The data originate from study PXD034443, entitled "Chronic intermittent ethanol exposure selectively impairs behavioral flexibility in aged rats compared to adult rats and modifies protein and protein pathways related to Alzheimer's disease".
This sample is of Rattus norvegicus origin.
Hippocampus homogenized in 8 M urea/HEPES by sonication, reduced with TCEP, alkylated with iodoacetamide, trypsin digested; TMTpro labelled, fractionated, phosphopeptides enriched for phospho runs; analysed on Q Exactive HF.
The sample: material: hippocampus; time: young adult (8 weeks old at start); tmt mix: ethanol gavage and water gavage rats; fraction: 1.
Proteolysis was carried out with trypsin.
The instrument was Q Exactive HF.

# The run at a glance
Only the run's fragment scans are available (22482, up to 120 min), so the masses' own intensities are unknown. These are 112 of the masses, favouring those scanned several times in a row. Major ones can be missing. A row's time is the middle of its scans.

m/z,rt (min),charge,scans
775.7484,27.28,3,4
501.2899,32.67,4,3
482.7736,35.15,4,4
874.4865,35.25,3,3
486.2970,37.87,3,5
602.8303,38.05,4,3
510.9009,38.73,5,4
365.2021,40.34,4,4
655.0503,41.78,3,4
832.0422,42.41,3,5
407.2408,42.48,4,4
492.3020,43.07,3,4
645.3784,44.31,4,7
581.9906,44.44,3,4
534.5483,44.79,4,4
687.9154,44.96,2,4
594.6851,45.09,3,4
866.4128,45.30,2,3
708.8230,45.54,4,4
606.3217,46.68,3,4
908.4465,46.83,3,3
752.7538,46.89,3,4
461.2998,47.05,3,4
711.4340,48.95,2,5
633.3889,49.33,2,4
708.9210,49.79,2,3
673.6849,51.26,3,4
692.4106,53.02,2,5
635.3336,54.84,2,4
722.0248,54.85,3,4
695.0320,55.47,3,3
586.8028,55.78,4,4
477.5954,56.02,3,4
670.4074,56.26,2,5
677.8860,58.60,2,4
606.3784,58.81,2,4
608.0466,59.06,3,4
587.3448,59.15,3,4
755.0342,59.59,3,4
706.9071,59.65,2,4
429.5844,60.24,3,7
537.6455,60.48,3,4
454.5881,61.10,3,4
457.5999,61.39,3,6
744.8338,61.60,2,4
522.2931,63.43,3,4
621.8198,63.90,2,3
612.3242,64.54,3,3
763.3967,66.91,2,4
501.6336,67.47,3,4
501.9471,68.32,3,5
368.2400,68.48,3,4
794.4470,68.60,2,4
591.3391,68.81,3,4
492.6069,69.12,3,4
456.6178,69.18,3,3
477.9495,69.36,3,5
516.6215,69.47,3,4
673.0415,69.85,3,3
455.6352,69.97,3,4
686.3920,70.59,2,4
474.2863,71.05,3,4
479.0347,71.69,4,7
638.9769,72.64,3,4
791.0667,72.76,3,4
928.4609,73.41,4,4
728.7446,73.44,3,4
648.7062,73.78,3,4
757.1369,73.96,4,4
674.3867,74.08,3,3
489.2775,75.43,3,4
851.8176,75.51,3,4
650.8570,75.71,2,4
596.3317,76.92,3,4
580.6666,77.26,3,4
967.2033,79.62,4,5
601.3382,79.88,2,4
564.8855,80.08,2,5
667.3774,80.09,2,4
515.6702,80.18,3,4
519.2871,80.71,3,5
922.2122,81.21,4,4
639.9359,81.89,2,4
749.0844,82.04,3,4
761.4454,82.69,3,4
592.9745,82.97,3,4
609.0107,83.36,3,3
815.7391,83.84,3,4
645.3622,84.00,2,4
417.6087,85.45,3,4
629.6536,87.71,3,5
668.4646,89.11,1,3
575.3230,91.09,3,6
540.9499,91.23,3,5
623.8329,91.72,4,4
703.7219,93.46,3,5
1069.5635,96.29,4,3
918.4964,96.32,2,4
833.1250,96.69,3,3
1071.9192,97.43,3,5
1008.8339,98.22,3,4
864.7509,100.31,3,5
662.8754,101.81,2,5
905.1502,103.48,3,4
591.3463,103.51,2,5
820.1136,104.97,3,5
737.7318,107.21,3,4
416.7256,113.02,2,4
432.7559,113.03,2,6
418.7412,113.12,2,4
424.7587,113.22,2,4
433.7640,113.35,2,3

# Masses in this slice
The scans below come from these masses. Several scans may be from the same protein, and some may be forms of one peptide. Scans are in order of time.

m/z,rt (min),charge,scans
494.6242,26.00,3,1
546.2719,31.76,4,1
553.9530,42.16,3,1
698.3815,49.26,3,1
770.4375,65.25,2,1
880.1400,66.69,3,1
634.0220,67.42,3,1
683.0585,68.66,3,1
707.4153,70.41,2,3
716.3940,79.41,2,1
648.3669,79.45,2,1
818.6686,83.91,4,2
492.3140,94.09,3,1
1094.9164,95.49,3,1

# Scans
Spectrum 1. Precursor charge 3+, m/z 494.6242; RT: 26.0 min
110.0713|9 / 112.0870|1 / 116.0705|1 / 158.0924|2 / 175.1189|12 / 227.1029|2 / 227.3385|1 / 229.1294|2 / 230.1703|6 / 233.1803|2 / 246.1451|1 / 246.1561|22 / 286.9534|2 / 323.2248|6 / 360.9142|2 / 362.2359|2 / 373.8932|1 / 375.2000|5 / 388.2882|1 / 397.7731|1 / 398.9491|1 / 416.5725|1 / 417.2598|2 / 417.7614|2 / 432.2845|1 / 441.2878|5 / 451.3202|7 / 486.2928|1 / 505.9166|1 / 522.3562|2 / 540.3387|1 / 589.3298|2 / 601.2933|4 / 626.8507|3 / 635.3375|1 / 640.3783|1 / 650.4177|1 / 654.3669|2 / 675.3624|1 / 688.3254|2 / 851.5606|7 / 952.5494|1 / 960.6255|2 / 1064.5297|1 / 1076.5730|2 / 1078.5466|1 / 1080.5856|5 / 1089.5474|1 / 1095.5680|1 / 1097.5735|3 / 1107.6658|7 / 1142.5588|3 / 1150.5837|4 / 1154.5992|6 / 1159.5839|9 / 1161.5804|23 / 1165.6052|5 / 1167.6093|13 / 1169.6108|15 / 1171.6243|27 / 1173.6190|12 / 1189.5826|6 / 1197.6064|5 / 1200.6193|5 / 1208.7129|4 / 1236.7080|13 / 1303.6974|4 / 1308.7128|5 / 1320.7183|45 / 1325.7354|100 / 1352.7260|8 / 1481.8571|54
Peaks accounted for: y1 +R at 175.1189, y2 +A at 246.1561, y3 +E at 375.2000, y5 +PE at 601.2933, y6 +S at 688.3254, b1 +(tmtpro)-G at 362.2359, b2^2+ +K(tmtpro) at 397.7731, b3^2+ +S at 441.2878, b5 +PE at 1107.6658, b6 +E at 1236.7080, y1-17 at 158.0924, y2-17 at 229.1294, b3-18^2+ at 432.2845, a6 at 1208.7129, parent at 1481.8571, immonium R-17 at 112.0870
Possible peptides:
1. (tmtpro)-GK(tmtpro)SPEEAR, 99%
Protein: Glucose-6-phosphate isomerase (Gpi, Q6P6V0)

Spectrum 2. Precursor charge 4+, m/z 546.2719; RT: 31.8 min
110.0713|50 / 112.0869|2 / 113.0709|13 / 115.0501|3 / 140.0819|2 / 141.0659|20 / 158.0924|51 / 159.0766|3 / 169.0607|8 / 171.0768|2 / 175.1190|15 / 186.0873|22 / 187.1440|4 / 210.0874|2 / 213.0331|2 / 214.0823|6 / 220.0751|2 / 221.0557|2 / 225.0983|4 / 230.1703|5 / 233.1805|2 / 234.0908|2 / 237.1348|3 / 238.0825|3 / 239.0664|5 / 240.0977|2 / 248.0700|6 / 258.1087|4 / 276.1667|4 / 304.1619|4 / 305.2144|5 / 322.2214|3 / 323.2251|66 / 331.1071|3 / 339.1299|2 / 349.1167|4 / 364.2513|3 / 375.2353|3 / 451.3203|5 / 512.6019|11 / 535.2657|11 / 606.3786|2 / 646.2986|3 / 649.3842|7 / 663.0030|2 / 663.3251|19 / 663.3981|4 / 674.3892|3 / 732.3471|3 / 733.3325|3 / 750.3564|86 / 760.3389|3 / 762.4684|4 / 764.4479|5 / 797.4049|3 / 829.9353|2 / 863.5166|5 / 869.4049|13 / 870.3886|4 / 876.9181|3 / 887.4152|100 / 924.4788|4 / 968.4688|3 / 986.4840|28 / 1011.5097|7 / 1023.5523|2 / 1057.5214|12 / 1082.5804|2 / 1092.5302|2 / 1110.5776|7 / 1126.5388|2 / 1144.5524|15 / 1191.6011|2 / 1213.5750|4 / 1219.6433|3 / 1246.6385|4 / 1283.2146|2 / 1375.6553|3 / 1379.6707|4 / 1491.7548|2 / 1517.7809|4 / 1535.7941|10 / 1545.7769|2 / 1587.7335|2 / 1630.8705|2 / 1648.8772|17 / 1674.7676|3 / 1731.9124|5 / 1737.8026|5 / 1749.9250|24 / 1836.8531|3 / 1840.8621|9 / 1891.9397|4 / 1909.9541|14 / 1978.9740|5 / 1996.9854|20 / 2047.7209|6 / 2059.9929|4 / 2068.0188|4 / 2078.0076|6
Peaks accounted for: y1 +R at 175.1190, y2 +T at 276.1667, y3 +V at 375.2353, y4 +C(cam) at 535.2657, y5 +Q at 663.3251, y6 +S at 750.3564, y7 +H at 887.4152, y8 +V at 986.4840, y9 +A at 1057.5214, y10 +S at 1144.5524, y1-17 at 158.0924, y5-17 at 646.2986, y6-18 at 732.3471, y6-17 at 733.3325, y7-18 at 869.4049, y7-17 at 870.3886, y8-18 at 968.4688, y10-18 at 1126.5388, y11-18 at 1213.5750, y14-18 at 1587.7335, y15-18 at 1674.7676, AS-18 internal at 141.0659, AS internal at 159.0766, SC(cam)-28 internal at 220.0751, HS internal at 225.0983, VH internal at 237.1348, SC(cam) internal at 248.0700, SC(cam)T-18 internal at 331.1071, SC(cam)T internal at 349.1167, immonium H at 110.0713, immonium R-17 at 112.0869, cleaved tag at 305.2144
Possible peptides:
1. (tmtpro)-NASC(cam)TLSSAVHSQC(cam)VTR, 99%
Protein: Methylosome protein WDR77 (Wdr77, Q4QR85)

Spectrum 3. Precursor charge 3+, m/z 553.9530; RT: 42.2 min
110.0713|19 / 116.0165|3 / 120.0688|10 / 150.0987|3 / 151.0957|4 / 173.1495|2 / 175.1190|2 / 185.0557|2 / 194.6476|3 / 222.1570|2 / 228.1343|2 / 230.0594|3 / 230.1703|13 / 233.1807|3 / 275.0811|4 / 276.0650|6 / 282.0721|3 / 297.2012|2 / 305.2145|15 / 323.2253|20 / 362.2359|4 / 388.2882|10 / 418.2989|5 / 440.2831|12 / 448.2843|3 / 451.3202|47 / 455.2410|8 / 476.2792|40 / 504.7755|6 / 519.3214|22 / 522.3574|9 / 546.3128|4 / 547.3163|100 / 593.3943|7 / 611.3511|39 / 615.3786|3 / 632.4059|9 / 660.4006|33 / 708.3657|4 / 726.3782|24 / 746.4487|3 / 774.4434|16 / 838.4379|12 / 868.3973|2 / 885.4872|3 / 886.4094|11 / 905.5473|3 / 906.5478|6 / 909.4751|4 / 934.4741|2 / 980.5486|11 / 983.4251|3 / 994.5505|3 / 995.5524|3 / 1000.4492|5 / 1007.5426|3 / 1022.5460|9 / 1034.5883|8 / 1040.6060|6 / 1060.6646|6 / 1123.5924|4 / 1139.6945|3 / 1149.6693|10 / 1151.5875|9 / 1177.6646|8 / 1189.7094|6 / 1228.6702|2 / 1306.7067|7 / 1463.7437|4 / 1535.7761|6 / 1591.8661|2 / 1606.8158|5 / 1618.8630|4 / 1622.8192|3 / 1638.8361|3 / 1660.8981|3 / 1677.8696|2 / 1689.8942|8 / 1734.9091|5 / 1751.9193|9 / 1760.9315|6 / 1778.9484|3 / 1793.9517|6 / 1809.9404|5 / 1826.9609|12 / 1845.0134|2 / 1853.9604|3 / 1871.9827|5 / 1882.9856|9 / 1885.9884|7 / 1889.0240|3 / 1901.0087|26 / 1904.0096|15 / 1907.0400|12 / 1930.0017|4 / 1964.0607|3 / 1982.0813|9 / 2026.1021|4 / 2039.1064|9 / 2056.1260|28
Peaks accounted for: y1 +K(tmtpro) at 451.3202, y2 +C(cam) at 611.3511, y3 +D at 726.3782, y4 +C(cam) at 886.4094, y5 +N at 1000.4492, b1 +(tmtpro)-G at 362.2359, b2 +N at 476.2792, b3 +A at 547.3163, b4 +L at 660.4006, b5 +N at 774.4434, b6 +C(cam) at 934.4741, y3-18 at 708.3657, y4-18 at 868.3973, y5-17 at 983.4251, a2 at 448.2843, a3 at 519.3214, a4 at 632.4059, a5 at 746.4487, cleaved tag at 305.2145
Possible peptides:
1. (tmtpro)-GNALNC(cam)DC(cam)K(tmtpro), 99%
Protein: Leucine-rich repeat LGI family, member 3 (Lgi3, D3ZN61)

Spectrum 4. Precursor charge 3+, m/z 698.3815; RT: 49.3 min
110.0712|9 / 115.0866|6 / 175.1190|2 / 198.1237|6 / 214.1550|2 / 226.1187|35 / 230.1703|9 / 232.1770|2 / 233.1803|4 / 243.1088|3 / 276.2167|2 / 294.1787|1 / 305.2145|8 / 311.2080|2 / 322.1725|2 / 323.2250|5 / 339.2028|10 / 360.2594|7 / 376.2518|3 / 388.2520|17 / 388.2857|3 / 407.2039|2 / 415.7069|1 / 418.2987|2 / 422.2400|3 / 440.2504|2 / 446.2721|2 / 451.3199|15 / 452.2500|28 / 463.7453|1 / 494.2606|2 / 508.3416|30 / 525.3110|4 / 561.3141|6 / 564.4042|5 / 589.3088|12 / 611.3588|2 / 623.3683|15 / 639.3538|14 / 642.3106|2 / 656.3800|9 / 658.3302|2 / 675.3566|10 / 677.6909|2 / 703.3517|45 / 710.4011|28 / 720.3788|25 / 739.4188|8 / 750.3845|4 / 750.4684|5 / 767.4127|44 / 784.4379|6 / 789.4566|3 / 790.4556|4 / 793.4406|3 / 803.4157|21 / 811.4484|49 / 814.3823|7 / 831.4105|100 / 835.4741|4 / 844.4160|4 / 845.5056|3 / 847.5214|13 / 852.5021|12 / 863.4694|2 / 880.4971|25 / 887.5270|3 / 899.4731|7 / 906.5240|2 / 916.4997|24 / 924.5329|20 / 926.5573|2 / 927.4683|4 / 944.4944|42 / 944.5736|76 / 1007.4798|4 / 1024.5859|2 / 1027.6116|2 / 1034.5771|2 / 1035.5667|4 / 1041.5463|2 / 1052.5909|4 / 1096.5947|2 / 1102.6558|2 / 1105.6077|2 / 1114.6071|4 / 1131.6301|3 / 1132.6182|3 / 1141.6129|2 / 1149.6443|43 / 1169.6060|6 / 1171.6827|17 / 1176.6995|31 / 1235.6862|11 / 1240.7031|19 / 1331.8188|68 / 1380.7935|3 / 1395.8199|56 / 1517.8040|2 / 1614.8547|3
Peaks accounted for: y1 +K(tmtpro) at 451.3199, y2 +G at 508.3416, y3 +D at 623.3683, y4 +S at 710.4011, y5 +T at 811.4484, y6 +I at 924.5329, y7 +Q at 1052.5909, y8 +P at 1149.6443, b1 +(tmtpro)-M(ox) at 452.2500, b2 +H at 589.3088, b3 +N at 703.3517, b4 +Q at 831.4105, b5 +I at 944.4944, b6 +P at 1041.5463, b7 +Q at 1169.6060, y5-18 at 793.4406, y6-18 at 906.5240, y7-18 at 1034.5771, y7-17 at 1035.5667, y8-18 at 1131.6301, y8-17 at 1132.6182, b2-64 at 525.3110, b3-64 at 639.3538, b4-64 at 767.4127, b4-17 at 814.3823, b4-18^2+ at 407.2039, b5-64 at 880.4971, b5-17 at 927.4683, b5-18^2+ at 463.7453, b7-64 at 1105.6077, a2 at 561.3141, a3 at 675.3566, a4 at 803.4157, a5 at 916.4997, a7 at 1141.6129, PQ-28 internal at 198.1237, PQ internal at 226.1187, NQ internal at 243.1088, QIP internal at 339.2028, PQIT internal at 440.2504, PQITSD internal at 642.3106, immonium H at 110.0712, cleaved tag at 305.2145
Possible peptides:
1. (tmtpro)-M(ox)HNQIPQITSDGK(tmtpro), 99%
Protein: ATP-dependent RNA helicase DDX1 (Ddx1, Q641Y8)

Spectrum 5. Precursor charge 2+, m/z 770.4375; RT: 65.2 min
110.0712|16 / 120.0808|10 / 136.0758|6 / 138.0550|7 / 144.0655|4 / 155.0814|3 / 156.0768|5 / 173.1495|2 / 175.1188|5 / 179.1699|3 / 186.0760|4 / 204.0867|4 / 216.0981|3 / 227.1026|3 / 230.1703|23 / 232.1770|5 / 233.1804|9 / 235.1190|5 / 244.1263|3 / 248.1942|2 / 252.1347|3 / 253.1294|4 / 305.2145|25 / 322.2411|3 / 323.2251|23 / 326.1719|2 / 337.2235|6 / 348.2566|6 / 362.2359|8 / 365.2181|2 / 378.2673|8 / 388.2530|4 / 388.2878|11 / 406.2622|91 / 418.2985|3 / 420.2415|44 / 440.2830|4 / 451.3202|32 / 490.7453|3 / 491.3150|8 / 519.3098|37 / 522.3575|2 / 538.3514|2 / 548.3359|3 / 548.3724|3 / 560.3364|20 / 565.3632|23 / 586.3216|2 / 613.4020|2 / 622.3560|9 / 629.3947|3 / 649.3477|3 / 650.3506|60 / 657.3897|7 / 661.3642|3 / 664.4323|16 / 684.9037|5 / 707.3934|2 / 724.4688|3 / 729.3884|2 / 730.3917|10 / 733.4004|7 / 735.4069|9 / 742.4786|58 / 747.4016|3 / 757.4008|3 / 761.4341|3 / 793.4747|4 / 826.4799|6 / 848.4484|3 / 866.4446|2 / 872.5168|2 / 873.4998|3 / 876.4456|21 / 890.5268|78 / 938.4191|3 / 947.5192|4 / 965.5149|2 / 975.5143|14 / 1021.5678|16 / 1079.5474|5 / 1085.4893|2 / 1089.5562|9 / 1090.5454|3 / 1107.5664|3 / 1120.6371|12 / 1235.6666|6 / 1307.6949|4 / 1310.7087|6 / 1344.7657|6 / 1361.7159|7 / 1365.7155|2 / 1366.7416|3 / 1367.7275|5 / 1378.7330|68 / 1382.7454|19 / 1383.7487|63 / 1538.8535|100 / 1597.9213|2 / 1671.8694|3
Peaks accounted for: y1 +K(tmtpro) at 451.3202, y2 +N at 565.3632, y3 +V at 664.4323, y4 +E at 793.4747, y5 +P at 890.5268, y6 +M at 1021.5678, y7 +V at 1120.6371, b1 +(tmtpro)-D at 420.2415, b2 +V at 519.3098, b3 +M at 650.3506, b4 +P at 747.4016, b5 +E at 876.4456, b6 +V at 975.5143, b7 +N at 1089.5562, y2-17 at 548.3359, y5-18 at 872.5168, y5-17 at 873.4998, b4-18 at 729.3884, a2 at 491.3150, a3 at 622.3560, a5 at 848.4484, a6 at 947.5192, parent-18^2+ at 761.4341, PEV internal at 326.1719, cleaved tag at 305.2145
Possible peptides:
1. (tmtpro)-DVMPEVNK(tmtpro), 99%
Protein: Glucose-6-phosphate isomerase (Gpi, Q6P6V0)

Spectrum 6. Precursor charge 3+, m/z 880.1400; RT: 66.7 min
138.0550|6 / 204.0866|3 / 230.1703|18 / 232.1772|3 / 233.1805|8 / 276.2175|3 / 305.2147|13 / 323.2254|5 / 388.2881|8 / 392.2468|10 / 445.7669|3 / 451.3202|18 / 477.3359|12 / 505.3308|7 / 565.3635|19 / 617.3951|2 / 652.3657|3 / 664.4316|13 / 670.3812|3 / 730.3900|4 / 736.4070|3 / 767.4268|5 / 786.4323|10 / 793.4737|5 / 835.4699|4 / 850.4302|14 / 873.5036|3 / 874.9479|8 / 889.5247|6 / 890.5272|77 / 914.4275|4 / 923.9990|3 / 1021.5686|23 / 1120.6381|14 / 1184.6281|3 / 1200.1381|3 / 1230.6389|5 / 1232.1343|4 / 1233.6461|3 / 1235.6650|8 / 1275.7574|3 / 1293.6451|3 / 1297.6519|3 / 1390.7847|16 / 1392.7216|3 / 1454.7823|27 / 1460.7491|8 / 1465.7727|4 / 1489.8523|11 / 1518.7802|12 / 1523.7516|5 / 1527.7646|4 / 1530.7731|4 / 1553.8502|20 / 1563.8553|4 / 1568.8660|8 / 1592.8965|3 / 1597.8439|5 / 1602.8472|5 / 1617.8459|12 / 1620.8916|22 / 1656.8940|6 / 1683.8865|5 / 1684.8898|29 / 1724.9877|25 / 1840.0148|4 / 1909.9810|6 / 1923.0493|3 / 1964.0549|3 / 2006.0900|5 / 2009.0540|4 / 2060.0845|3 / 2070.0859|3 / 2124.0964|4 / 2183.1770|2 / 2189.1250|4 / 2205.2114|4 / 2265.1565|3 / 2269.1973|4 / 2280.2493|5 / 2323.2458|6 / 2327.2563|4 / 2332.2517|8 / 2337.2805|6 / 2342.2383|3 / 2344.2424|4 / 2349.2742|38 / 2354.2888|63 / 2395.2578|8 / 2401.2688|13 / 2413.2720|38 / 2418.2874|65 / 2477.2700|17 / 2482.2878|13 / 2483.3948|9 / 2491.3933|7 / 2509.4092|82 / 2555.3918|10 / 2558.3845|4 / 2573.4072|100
Against scan 5, this peptide measures about 1098.54 Da heavier. Shared peaks include that scan's y1, y2, y3, y4, y5, y6 and y7. Moved by the same mass: that scan's b1 to 1518.7802 (b8 here), b2 to 1617.8459 (b9 here).
Peaks accounted for: y1 +K(tmtpro) at 451.3202, y2 +N at 565.3635, y3 +V at 664.4316, y4 +E at 793.4737, y5 +P at 890.5272, y5^2+ at 445.7669, y6 +M at 1021.5686, y7 +V at 1120.6381, y8 +D at 1235.6650, y10 +GK(tmtpro) at 1724.9877, y11 +D at 1840.0148, b1 +(tmtpro)-S at 392.2468, b2 +I at 505.3308, b3 +M(ox) at 652.3657, b5 +M(ox)D at 914.4275, b8 +GK(tmtpro)D at 1518.7802, b9 +V at 1617.8459, b10^2+ +M at 874.9479, y5-17 at 873.5036, y12-64 at 1923.0493, y13-64 at 2070.0859, y14-64 at 2183.1770, b5-64 at 850.4302, b8-64 at 1454.7823, b9-64 at 1553.8502, b10-64 at 1684.8898, b14-64 at 2124.0964, a2 at 477.3359, cleaved tag at 305.2147
Possible peptides:
1. (tmtpro)-SIM(ox)M(ox)DGK(tmtpro)DVMPEVNK(tmtpro), 99%
Protein: Glucose-6-phosphate isomerase (Gpi, Q6P6V0)

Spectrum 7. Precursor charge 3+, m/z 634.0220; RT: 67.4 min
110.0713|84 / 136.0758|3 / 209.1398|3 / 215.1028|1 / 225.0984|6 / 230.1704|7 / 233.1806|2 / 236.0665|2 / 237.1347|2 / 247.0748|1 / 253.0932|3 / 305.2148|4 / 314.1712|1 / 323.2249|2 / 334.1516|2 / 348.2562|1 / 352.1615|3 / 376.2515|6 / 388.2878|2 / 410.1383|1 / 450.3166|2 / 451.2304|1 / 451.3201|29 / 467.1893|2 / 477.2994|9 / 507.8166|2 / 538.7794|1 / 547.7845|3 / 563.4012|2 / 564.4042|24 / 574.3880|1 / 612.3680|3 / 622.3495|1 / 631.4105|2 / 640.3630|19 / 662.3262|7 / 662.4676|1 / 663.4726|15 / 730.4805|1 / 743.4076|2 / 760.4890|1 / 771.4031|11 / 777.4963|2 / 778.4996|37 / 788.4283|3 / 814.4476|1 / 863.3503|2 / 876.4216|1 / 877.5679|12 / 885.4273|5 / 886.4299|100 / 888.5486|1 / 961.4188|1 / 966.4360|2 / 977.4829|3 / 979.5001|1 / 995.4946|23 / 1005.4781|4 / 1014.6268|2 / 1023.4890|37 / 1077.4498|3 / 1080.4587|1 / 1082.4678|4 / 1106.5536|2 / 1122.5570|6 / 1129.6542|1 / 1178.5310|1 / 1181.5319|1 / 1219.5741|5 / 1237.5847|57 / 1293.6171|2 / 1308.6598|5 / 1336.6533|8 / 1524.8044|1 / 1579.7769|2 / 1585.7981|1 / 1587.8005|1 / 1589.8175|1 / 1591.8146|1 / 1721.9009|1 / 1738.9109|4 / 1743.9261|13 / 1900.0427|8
Peaks accounted for: y1 +K(tmtpro) at 451.3201, y2 +I at 564.4042, y3 +V at 663.4726, y4 +D at 778.4996, y5 +V at 877.5679, y6 +H at 1014.6268, y6^2+ at 507.8166, y7 +D at 1129.6542, y10 +TYM at 1524.8044, b1 +(tmtpro)-A at 376.2515, b2 +T at 477.2994, b3 +Y at 640.3630, b4 +M at 771.4031, b5 +D at 886.4299, b6 +H at 1023.4890, b7 +V at 1122.5570, b8 +D at 1237.5847, b9 +V at 1336.6533, y4-18 at 760.4890, b3-18 at 622.3495, b6-18 at 1005.4781, b8-18 at 1219.5741, a1 at 348.2562, a3 at 612.3680, a4 at 743.4076, a6 at 995.4946, a9 at 1308.6598, parent at 1900.0427, HV-28 internal at 209.1398, VD internal at 215.1028, DH-28 internal at 225.0984, HV internal at 237.1347, MD internal at 247.0748, DH internal at 253.0932, VDV internal at 314.1712, DHV internal at 352.1615, YMD internal at 410.1383, HVDV internal at 451.2304, DHVD internal at 467.1893, immonium H at 110.0713, immonium Y at 136.0758, cleaved tag at 305.2148
Possible peptides:
1. (tmtpro)-ATYMDHVDVIK(tmtpro), 99%
Protein: Outer kinetochore KNL1 complex subunit ZWINT (Zwint, Q8VIL3)

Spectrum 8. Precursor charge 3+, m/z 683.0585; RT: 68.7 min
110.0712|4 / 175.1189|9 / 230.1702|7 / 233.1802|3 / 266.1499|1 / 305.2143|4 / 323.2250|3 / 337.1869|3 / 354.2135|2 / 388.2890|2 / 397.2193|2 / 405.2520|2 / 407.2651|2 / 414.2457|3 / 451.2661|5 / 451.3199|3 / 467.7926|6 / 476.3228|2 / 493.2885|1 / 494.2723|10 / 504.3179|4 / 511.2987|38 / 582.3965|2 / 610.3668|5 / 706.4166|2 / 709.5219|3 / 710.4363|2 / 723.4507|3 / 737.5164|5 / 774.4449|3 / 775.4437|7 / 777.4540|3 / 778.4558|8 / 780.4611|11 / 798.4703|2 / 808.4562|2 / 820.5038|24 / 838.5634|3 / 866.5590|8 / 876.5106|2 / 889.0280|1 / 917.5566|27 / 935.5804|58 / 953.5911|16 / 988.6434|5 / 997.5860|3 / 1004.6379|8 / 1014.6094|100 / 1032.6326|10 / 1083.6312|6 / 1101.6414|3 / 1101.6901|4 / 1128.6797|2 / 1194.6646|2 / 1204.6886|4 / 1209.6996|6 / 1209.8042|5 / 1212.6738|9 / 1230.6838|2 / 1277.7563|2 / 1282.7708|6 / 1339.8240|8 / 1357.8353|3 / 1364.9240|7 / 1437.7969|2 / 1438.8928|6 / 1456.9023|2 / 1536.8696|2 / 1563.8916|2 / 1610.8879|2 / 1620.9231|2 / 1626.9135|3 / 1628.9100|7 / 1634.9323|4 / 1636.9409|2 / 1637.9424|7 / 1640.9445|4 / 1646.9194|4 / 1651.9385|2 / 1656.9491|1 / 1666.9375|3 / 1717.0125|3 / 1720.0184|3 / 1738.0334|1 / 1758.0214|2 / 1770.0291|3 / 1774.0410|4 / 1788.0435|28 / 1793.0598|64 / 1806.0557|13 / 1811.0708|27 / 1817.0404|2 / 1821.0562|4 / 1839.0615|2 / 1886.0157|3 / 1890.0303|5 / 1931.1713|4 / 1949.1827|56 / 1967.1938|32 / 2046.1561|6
Peaks accounted for: y1 +R at 175.1189, y4 +PAA at 414.2457, y5 +P at 511.2987, y6 +V at 610.3668, y7 +L at 723.4507, y8 +P at 820.5038, y9 +P at 917.5566, y10 +P at 1014.6094, b1 +(tmtpro)-K(tmtpro) at 737.5164, b2 +E at 866.5590, b7 at 1437.7969, b8 +V at 1536.8696, y4-17 at 397.2193, y5-17 at 494.2723, y10-17 at 997.5860, y11-98 at 1083.6312, y12-98 at 1212.6738, b3-98 at 935.5804, b4-98 at 1032.6326, b7-98 at 1339.8240, b8-98 at 1438.8928, b9-18^2+ at 808.4562, a1 at 709.5219, a2 at 838.5634, PPA internal at 266.1499, PPAA internal at 337.1869, PPPL internal at 405.2520, PPLV internal at 407.2651, PPPLV internal at 504.3179, cleaved tag at 305.2143
Possible peptides:
1. (tmtpro)-K(tmtpro)ES(ph)PPPLVPPAAR, 99%
Protein: Methylosome protein WDR77 (Wdr77, Q4QR85)

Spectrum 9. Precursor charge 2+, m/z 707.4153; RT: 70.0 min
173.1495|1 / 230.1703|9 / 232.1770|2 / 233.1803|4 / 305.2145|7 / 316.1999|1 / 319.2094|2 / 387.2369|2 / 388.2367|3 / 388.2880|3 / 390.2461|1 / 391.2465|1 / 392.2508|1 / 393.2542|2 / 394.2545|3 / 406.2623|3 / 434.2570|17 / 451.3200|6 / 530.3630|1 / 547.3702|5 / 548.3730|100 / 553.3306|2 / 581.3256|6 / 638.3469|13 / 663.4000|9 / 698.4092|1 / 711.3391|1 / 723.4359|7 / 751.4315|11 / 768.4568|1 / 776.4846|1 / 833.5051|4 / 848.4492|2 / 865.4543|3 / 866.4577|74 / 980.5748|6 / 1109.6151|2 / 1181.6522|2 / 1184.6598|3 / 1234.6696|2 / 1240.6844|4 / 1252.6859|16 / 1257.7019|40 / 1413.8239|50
Peaks accounted for: y1 +K(tmtpro) at 451.3200, y2 +P at 548.3730, y3 +D at 663.4000, y4 +I at 776.4846, y5 +G at 833.5051, y6 +F at 980.5748, b1 +(tmtpro)-E at 434.2570, b2 +F at 581.3256, b3 +G at 638.3469, b4 +I at 751.4315, b5 +D at 866.4577, y2-18 at 530.3630, b5-18 at 848.4492, a1 at 406.2623, a2 at 553.3306, a4 at 723.4359, parent-18^2+ at 698.4092, parent at 1413.8239, cleaved tag at 305.2145
Possible peptides:
1. (tmtpro)-EFGIDPK(tmtpro), 99%
Protein: Glucose-6-phosphate isomerase (Gpi, Q6P6V0)

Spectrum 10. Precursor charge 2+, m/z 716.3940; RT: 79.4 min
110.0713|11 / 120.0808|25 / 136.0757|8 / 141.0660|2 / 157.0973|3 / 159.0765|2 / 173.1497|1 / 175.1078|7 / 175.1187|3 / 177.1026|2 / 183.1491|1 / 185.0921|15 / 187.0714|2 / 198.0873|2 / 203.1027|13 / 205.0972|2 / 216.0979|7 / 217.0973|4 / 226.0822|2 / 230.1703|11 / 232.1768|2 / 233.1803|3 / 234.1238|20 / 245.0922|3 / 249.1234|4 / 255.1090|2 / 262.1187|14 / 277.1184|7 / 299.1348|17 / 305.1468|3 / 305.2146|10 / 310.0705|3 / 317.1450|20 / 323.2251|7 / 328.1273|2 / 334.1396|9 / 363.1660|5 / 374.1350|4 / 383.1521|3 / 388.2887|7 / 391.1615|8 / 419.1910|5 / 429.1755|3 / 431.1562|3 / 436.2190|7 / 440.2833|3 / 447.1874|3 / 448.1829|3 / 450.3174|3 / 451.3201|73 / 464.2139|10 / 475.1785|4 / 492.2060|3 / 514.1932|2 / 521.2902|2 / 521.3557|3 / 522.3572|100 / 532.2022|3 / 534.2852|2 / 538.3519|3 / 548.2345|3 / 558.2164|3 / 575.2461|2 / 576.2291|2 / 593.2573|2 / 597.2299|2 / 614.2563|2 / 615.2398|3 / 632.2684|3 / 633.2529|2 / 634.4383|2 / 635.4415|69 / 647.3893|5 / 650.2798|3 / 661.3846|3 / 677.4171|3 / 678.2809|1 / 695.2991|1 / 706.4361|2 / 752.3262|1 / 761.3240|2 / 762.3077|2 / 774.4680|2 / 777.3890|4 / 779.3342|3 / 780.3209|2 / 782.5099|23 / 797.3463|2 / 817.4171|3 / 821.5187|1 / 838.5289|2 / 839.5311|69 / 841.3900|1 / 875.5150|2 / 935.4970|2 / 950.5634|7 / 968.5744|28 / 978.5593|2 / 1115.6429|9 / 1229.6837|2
Peaks accounted for: y1 +K(tmtpro) at 451.3201, y2 +A at 522.3572, y3 +L at 635.4415, y4 +F at 782.5099, y5 +G at 839.5311, y6 +E at 968.5744, y7 +F at 1115.6429, y8 +N at 1229.6837, b2 +TT at 203.1027, b3 +N at 317.1450, b4 +F at 464.2139, b5 +E at 593.2573, b6 +G at 650.2798, b7 +F at 797.3463, y6-18 at 950.5634, b2-18 at 185.0921, b3-18 at 299.1348, b4-17 at 447.1874, b5-18 at 575.2461, b5-17 at 576.2291, b6-18 at 632.2684, b6-17 at 633.2529, b7-18 at 779.3342, b7-17 at 780.3209, a2 at 175.1078, a4 at 436.2190, EG-28 internal at 159.0765, GF-28 internal at 177.1026, EG internal at 187.0714, TN-18 internal at 198.0873, GF internal at 205.0972, TN internal at 216.0979, NF-28 internal at 234.1238, FE-28 internal at 249.1234, NF internal at 262.1187, FE internal at 277.1184, FEG internal at 334.1396, TNF internal at 363.1660, NFE internal at 391.1615, NFEG internal at 448.1829, TNFE internal at 492.2060, immonium F at 120.0808, cleaved tag at 305.2146
Possible peptides:
1. TTNFEGFLAK(tmtpro), 99%
Protein: Vacuolar protein sorting-associated protein 53 homolog (Vps53, A6HGU5)

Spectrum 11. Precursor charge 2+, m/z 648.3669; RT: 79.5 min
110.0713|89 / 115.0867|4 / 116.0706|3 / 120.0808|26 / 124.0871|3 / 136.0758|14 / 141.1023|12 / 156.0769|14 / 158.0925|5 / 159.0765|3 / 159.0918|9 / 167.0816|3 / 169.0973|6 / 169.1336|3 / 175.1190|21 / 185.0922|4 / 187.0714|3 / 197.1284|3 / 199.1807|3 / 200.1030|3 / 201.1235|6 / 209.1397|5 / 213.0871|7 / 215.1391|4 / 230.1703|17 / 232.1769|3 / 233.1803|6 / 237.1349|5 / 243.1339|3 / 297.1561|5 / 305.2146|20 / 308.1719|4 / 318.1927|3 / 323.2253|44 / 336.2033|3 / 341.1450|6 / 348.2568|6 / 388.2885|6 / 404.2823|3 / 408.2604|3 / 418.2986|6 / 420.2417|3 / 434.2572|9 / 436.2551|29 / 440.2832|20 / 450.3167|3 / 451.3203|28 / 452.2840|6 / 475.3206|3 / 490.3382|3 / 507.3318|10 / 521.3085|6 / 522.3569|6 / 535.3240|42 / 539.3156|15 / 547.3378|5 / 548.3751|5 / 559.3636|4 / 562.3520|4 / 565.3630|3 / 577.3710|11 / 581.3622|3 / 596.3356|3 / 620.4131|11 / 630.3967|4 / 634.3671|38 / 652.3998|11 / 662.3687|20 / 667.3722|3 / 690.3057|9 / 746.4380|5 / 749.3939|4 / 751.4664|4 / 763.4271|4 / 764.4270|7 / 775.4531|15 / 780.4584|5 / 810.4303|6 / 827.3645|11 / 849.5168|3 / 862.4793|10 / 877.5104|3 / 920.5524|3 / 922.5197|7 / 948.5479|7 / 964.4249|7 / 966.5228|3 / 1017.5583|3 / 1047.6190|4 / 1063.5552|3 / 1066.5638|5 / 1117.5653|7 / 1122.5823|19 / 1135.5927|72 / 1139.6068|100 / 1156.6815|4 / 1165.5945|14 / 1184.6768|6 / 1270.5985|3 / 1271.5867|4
Peaks accounted for: y1 +R at 175.1190, y5 at 634.3671, y6 +D at 749.3939, y7 +I at 862.4793, b1 +(tmtpro)-E at 434.2572, b2 +I at 547.3378, b3 +D at 662.3687, b4 +L at 775.4531, b5 +F at 922.5197, y1-17 at 158.0925, immonium F at 120.0808, cleaved tag at 305.2146
Possible peptides:
1. (tmtpro)-EIDLFQAR, 99%
Protein: TGF-beta-activated kinase 1 and MAP3K7-binding protein 2 (Tab2, Q5U303)

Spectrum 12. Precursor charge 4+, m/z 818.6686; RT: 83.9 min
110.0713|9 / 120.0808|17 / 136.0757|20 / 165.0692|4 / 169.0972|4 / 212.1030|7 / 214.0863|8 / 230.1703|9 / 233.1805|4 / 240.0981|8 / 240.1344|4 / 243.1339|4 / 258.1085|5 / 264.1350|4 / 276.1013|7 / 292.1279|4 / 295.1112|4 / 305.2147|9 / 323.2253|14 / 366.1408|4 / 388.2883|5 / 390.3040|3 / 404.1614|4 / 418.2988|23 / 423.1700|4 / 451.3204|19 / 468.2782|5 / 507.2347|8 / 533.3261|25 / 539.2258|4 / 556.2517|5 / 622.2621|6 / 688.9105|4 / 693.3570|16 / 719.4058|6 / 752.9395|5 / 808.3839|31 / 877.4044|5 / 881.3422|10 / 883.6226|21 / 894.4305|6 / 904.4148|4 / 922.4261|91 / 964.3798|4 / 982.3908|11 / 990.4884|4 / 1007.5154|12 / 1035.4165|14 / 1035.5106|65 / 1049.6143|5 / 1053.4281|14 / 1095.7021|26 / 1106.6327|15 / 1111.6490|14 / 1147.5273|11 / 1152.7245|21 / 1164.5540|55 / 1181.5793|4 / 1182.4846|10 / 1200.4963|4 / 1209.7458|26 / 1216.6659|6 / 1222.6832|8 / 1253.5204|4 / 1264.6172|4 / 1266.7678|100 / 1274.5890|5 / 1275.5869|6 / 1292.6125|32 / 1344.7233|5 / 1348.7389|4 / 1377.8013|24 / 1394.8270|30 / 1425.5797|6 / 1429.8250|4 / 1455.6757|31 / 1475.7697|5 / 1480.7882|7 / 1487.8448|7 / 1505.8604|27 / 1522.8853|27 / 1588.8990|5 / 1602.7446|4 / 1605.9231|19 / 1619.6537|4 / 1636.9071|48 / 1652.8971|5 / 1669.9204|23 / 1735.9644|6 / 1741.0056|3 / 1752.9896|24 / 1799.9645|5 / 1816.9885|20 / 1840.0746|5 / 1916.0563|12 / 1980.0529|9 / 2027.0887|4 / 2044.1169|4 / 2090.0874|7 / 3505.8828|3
Peaks accounted for: y1 +K(tmtpro) at 451.3204, y2 +K(tmtpro) at 883.6226, y4 +PD at 1095.7021, y5 +G at 1152.7245, y6 +G at 1209.7458, y7 +G at 1266.7678, y8 +Q at 1394.8270, y9 +Q at 1522.8853, y10 +M(ox) at 1669.9204, y11 +F at 1816.9885, y12 +Y at 1980.0529, b1 +(tmtpro)-I at 418.2988, b2 +D at 533.3261, b3 +C(cam) at 693.3570, b4 +D at 808.3839, b5 +N at 922.4261, b6 +L at 1035.5106, b7 +E at 1164.5540, b8 +Q at 1292.6125, b9 +Y at 1455.6757, b10 +F at 1602.7446, y8-17 at 1377.8013, y8-18^2+ at 688.9105, y9-17 at 1505.8604, y9-18^2+ at 752.9395, y10-64 at 1605.9231, y10-17 at 1652.8971, y11-64 at 1752.9896, y11-17 at 1799.9645, y12-64 at 1916.0563, y13-64 at 2044.1169, y13-18 at 2090.0874, b5-18 at 904.4148, b7-17 at 1147.5273, b8-17 at 1275.5869, a1 at 390.3040, a5 at 894.4305, a6 at 1007.5154, a8 at 1264.6172, GGP internal at 212.1030, EQ-18 internal at 240.0981, LE internal at 243.1339, EQ internal at 258.1085, QY-28 internal at 264.1350, M(ox)Q internal at 276.1013, QY internal at 292.1279, FM(ox) internal at 295.1112, M(ox)QQ internal at 404.1614, FM(ox)Q internal at 423.1700, immonium F at 120.0808, immonium Y at 136.0757, cleaved tag at 305.2147
Possible peptides:
1. (tmtpro)-IDC(cam)DNLEQYFM(ox)QQGGGPDK(tmtpro)K(tmtpro), 99%
Protein: ATP-dependent RNA helicase DDX1 (Ddx1, Q641Y8)

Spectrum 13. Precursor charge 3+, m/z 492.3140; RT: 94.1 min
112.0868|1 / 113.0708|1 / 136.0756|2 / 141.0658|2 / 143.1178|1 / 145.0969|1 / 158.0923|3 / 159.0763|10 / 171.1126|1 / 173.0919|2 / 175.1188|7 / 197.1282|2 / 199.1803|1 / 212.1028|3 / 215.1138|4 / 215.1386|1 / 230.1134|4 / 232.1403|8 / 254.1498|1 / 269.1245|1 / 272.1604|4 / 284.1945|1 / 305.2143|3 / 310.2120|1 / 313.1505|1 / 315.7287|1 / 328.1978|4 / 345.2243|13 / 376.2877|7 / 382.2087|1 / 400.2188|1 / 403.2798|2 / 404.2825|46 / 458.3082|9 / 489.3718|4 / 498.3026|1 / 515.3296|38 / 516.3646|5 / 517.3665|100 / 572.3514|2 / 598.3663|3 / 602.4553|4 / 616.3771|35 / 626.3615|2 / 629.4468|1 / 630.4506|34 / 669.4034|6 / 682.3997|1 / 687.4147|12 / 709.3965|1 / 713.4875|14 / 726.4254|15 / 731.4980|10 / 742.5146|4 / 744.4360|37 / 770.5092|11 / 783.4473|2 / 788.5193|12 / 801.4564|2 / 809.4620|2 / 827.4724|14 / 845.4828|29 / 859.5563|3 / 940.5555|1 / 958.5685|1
Peaks accounted for: y1 +R at 175.1188, y2 +G at 232.1403, y3 +L at 345.2243, y4 +L at 458.3082, y5 +G at 515.3296, y6 +T at 616.3771, y7 +A at 687.4147, y8 +G at 744.4360, y9 +T at 845.4828, y10 +I at 958.5685, b1 +(tmtpro)-V at 404.2825, b2 +L at 517.3665, b3 +I at 630.4506, b4 +T at 731.4980, b5 +G at 788.5193, b6 +A at 859.5563, y1-17 at 158.0923, y2-17 at 215.1138, y3-17 at 328.1978, y5-17 at 498.3026, y6-18 at 598.3663, y7-18 at 669.4034, y8-18 at 726.4254, y9-18 at 827.4724, y10-18 at 940.5555, b4-18 at 713.4875, b5-18 at 770.5092, a1 at 376.2877, a2 at 489.3718, a3 at 602.4553, TG-18 internal at 141.0658, GL-28 internal at 143.1178, AT-28 internal at 145.0969, TG internal at 159.0763, GL internal at 171.1126, AT internal at 173.0919, IT-18 internal at 197.1282, TGA-18 internal at 212.1028, IT internal at 215.1386, TGA internal at 230.1134, ITG-18 internal at 254.1498, ITG internal at 272.1604, GLL internal at 284.1945, immonium R-17 at 112.0868, cleaved tag at 305.2143
Possible peptides:
1. (tmtpro)-VLITGATGLLGR, 99%
Protein: Methionine adenosyltransferase 2 subunit beta (Mat2b, Q5U2R0)

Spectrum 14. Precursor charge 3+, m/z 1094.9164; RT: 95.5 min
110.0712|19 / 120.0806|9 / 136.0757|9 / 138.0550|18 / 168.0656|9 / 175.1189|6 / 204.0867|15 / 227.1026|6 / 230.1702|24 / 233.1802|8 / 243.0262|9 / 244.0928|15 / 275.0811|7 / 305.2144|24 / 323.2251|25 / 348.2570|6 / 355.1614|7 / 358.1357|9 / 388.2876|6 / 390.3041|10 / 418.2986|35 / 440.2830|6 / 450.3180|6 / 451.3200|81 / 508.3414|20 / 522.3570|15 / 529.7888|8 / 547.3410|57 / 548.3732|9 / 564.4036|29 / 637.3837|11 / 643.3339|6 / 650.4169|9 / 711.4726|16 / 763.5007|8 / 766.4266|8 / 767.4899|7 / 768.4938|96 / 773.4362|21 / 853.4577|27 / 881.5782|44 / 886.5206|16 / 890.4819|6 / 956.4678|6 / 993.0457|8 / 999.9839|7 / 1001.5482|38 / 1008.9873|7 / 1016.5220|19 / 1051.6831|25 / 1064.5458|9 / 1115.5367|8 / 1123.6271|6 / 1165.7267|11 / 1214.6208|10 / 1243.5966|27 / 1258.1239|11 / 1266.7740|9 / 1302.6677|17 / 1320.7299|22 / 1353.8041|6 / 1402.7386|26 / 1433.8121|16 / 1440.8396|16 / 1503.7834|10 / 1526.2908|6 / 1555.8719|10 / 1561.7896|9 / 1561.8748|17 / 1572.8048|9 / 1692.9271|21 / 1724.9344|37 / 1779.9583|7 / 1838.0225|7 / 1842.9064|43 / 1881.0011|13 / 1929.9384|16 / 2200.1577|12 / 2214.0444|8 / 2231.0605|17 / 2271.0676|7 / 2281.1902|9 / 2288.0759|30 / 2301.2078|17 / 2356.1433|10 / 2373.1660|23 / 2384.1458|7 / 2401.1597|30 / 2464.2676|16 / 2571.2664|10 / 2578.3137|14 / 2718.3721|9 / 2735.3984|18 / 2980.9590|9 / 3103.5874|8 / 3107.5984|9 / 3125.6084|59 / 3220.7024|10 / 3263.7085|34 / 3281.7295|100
Peaks accounted for: y1 +K(tmtpro) at 451.3200, y2 +I at 564.4036, y3 +F at 711.4726, y4 +G at 768.4938, y5 +I at 881.5782, y7 +GL at 1051.6831, y8 +N at 1165.7267, y9 +T at 1266.7740, y10 +S at 1353.8041, y11 +S at 1440.8396, y12 +D at 1555.8719, y13 +H at 1692.9271, y14 +S at 1779.9583, y14^2+ at 890.4819, y15 +T at 1881.0011, b1 +(tmtpro)-I at 418.2986, b2 +E at 547.3410, b4 +PE at 773.4362, b5 +L at 886.5206, b6 +D at 1001.5482, b11 at 1402.7386, b12 +T at 1503.7834, b15 +SHD at 1842.9064, b16 +S at 1929.9384, b17^2+ +S at 1008.9873, b22^2+ at 1258.1239, y24-18 at 2718.3721, b9-18 at 1214.6208, b13-18 at 1572.8048, b16-18^2+ at 956.4678, b17-18^2+ at 999.9839, b19-18 at 2214.0444, b20-18 at 2271.0676, b21-18 at 2384.1458, a1 at 390.3041, EP internal at 227.1026, immonium H at 110.0712, immonium F at 120.0806, cleaved tag at 305.2144
Possible peptides:
1. (tmtpro)-IEPELDGSSAVTSHDSSTNGLIGFIK(tmtpro), 99%
Protein: Glucose-6-phosphate isomerase (Gpi, Q6P6V0)

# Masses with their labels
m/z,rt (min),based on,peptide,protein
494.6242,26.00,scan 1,(tmtpro)-GK(tmtpro)SPEEAR,Gpi
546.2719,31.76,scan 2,(tmtpro)-NASC(cam)TLSSAVHSQC(cam)VTR,Wdr77
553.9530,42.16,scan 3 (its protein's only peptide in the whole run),(tmtpro)-GNALNC(cam)DC(cam)K(tmtpro),Lgi3 (rests on one peptide)
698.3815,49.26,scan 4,(tmtpro)-M(ox)HNQIPQITSDGK(tmtpro),Ddx1
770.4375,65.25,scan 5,(tmtpro)-DVMPEVNK(tmtpro),Gpi
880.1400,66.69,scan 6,(tmtpro)-SIM(ox)M(ox)DGK(tmtpro)DVMPEVNK(tmtpro),Gpi
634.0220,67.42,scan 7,(tmtpro)-ATYMDHVDVIK(tmtpro),Zwint
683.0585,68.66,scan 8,(tmtpro)-K(tmtpro)ES(ph)PPPLVPPAAR,Wdr77
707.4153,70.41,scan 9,(tmtpro)-EFGIDPK(tmtpro),Gpi
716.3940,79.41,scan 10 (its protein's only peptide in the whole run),TTNFEGFLAK(tmtpro),Vps53 (rests on one peptide)
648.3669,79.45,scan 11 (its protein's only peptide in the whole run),(tmtpro)-EIDLFQAR,Tab2 (rests on one peptide)
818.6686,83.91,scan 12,(tmtpro)-IDC(cam)DNLEQYFM(ox)QQGGGPDK(tmtpro)K(tmtpro),Ddx1
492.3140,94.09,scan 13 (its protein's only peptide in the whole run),(tmtpro)-VLITGATGLLGR,Mat2b (rests on one peptide)
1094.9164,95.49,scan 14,(tmtpro)-IEPELDGSSAVTSHDSSTNGLIGFIK(tmtpro),Gpi

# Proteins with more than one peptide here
- Scans 1, 5, 6, 9 and 14: 5 peptides of Glucose-6-phosphate isomerase (Gpi, Q6P6V0). These scans cover residues 110-124, 255-261, 439-446 and 525-550 of its 558 residues.
- Scans 2 and 8: 2 peptides of Methylosome protein WDR77 (Wdr77, Q4QR85). These scans cover residues 3-15 and 244-260 of its 342 residues.
- Scans 4 and 12: 2 peptides of ATP-dependent RNA helicase DDX1 (Ddx1, Q641Y8). These scans cover residues 387-399 and 517-536 of its 740 residues.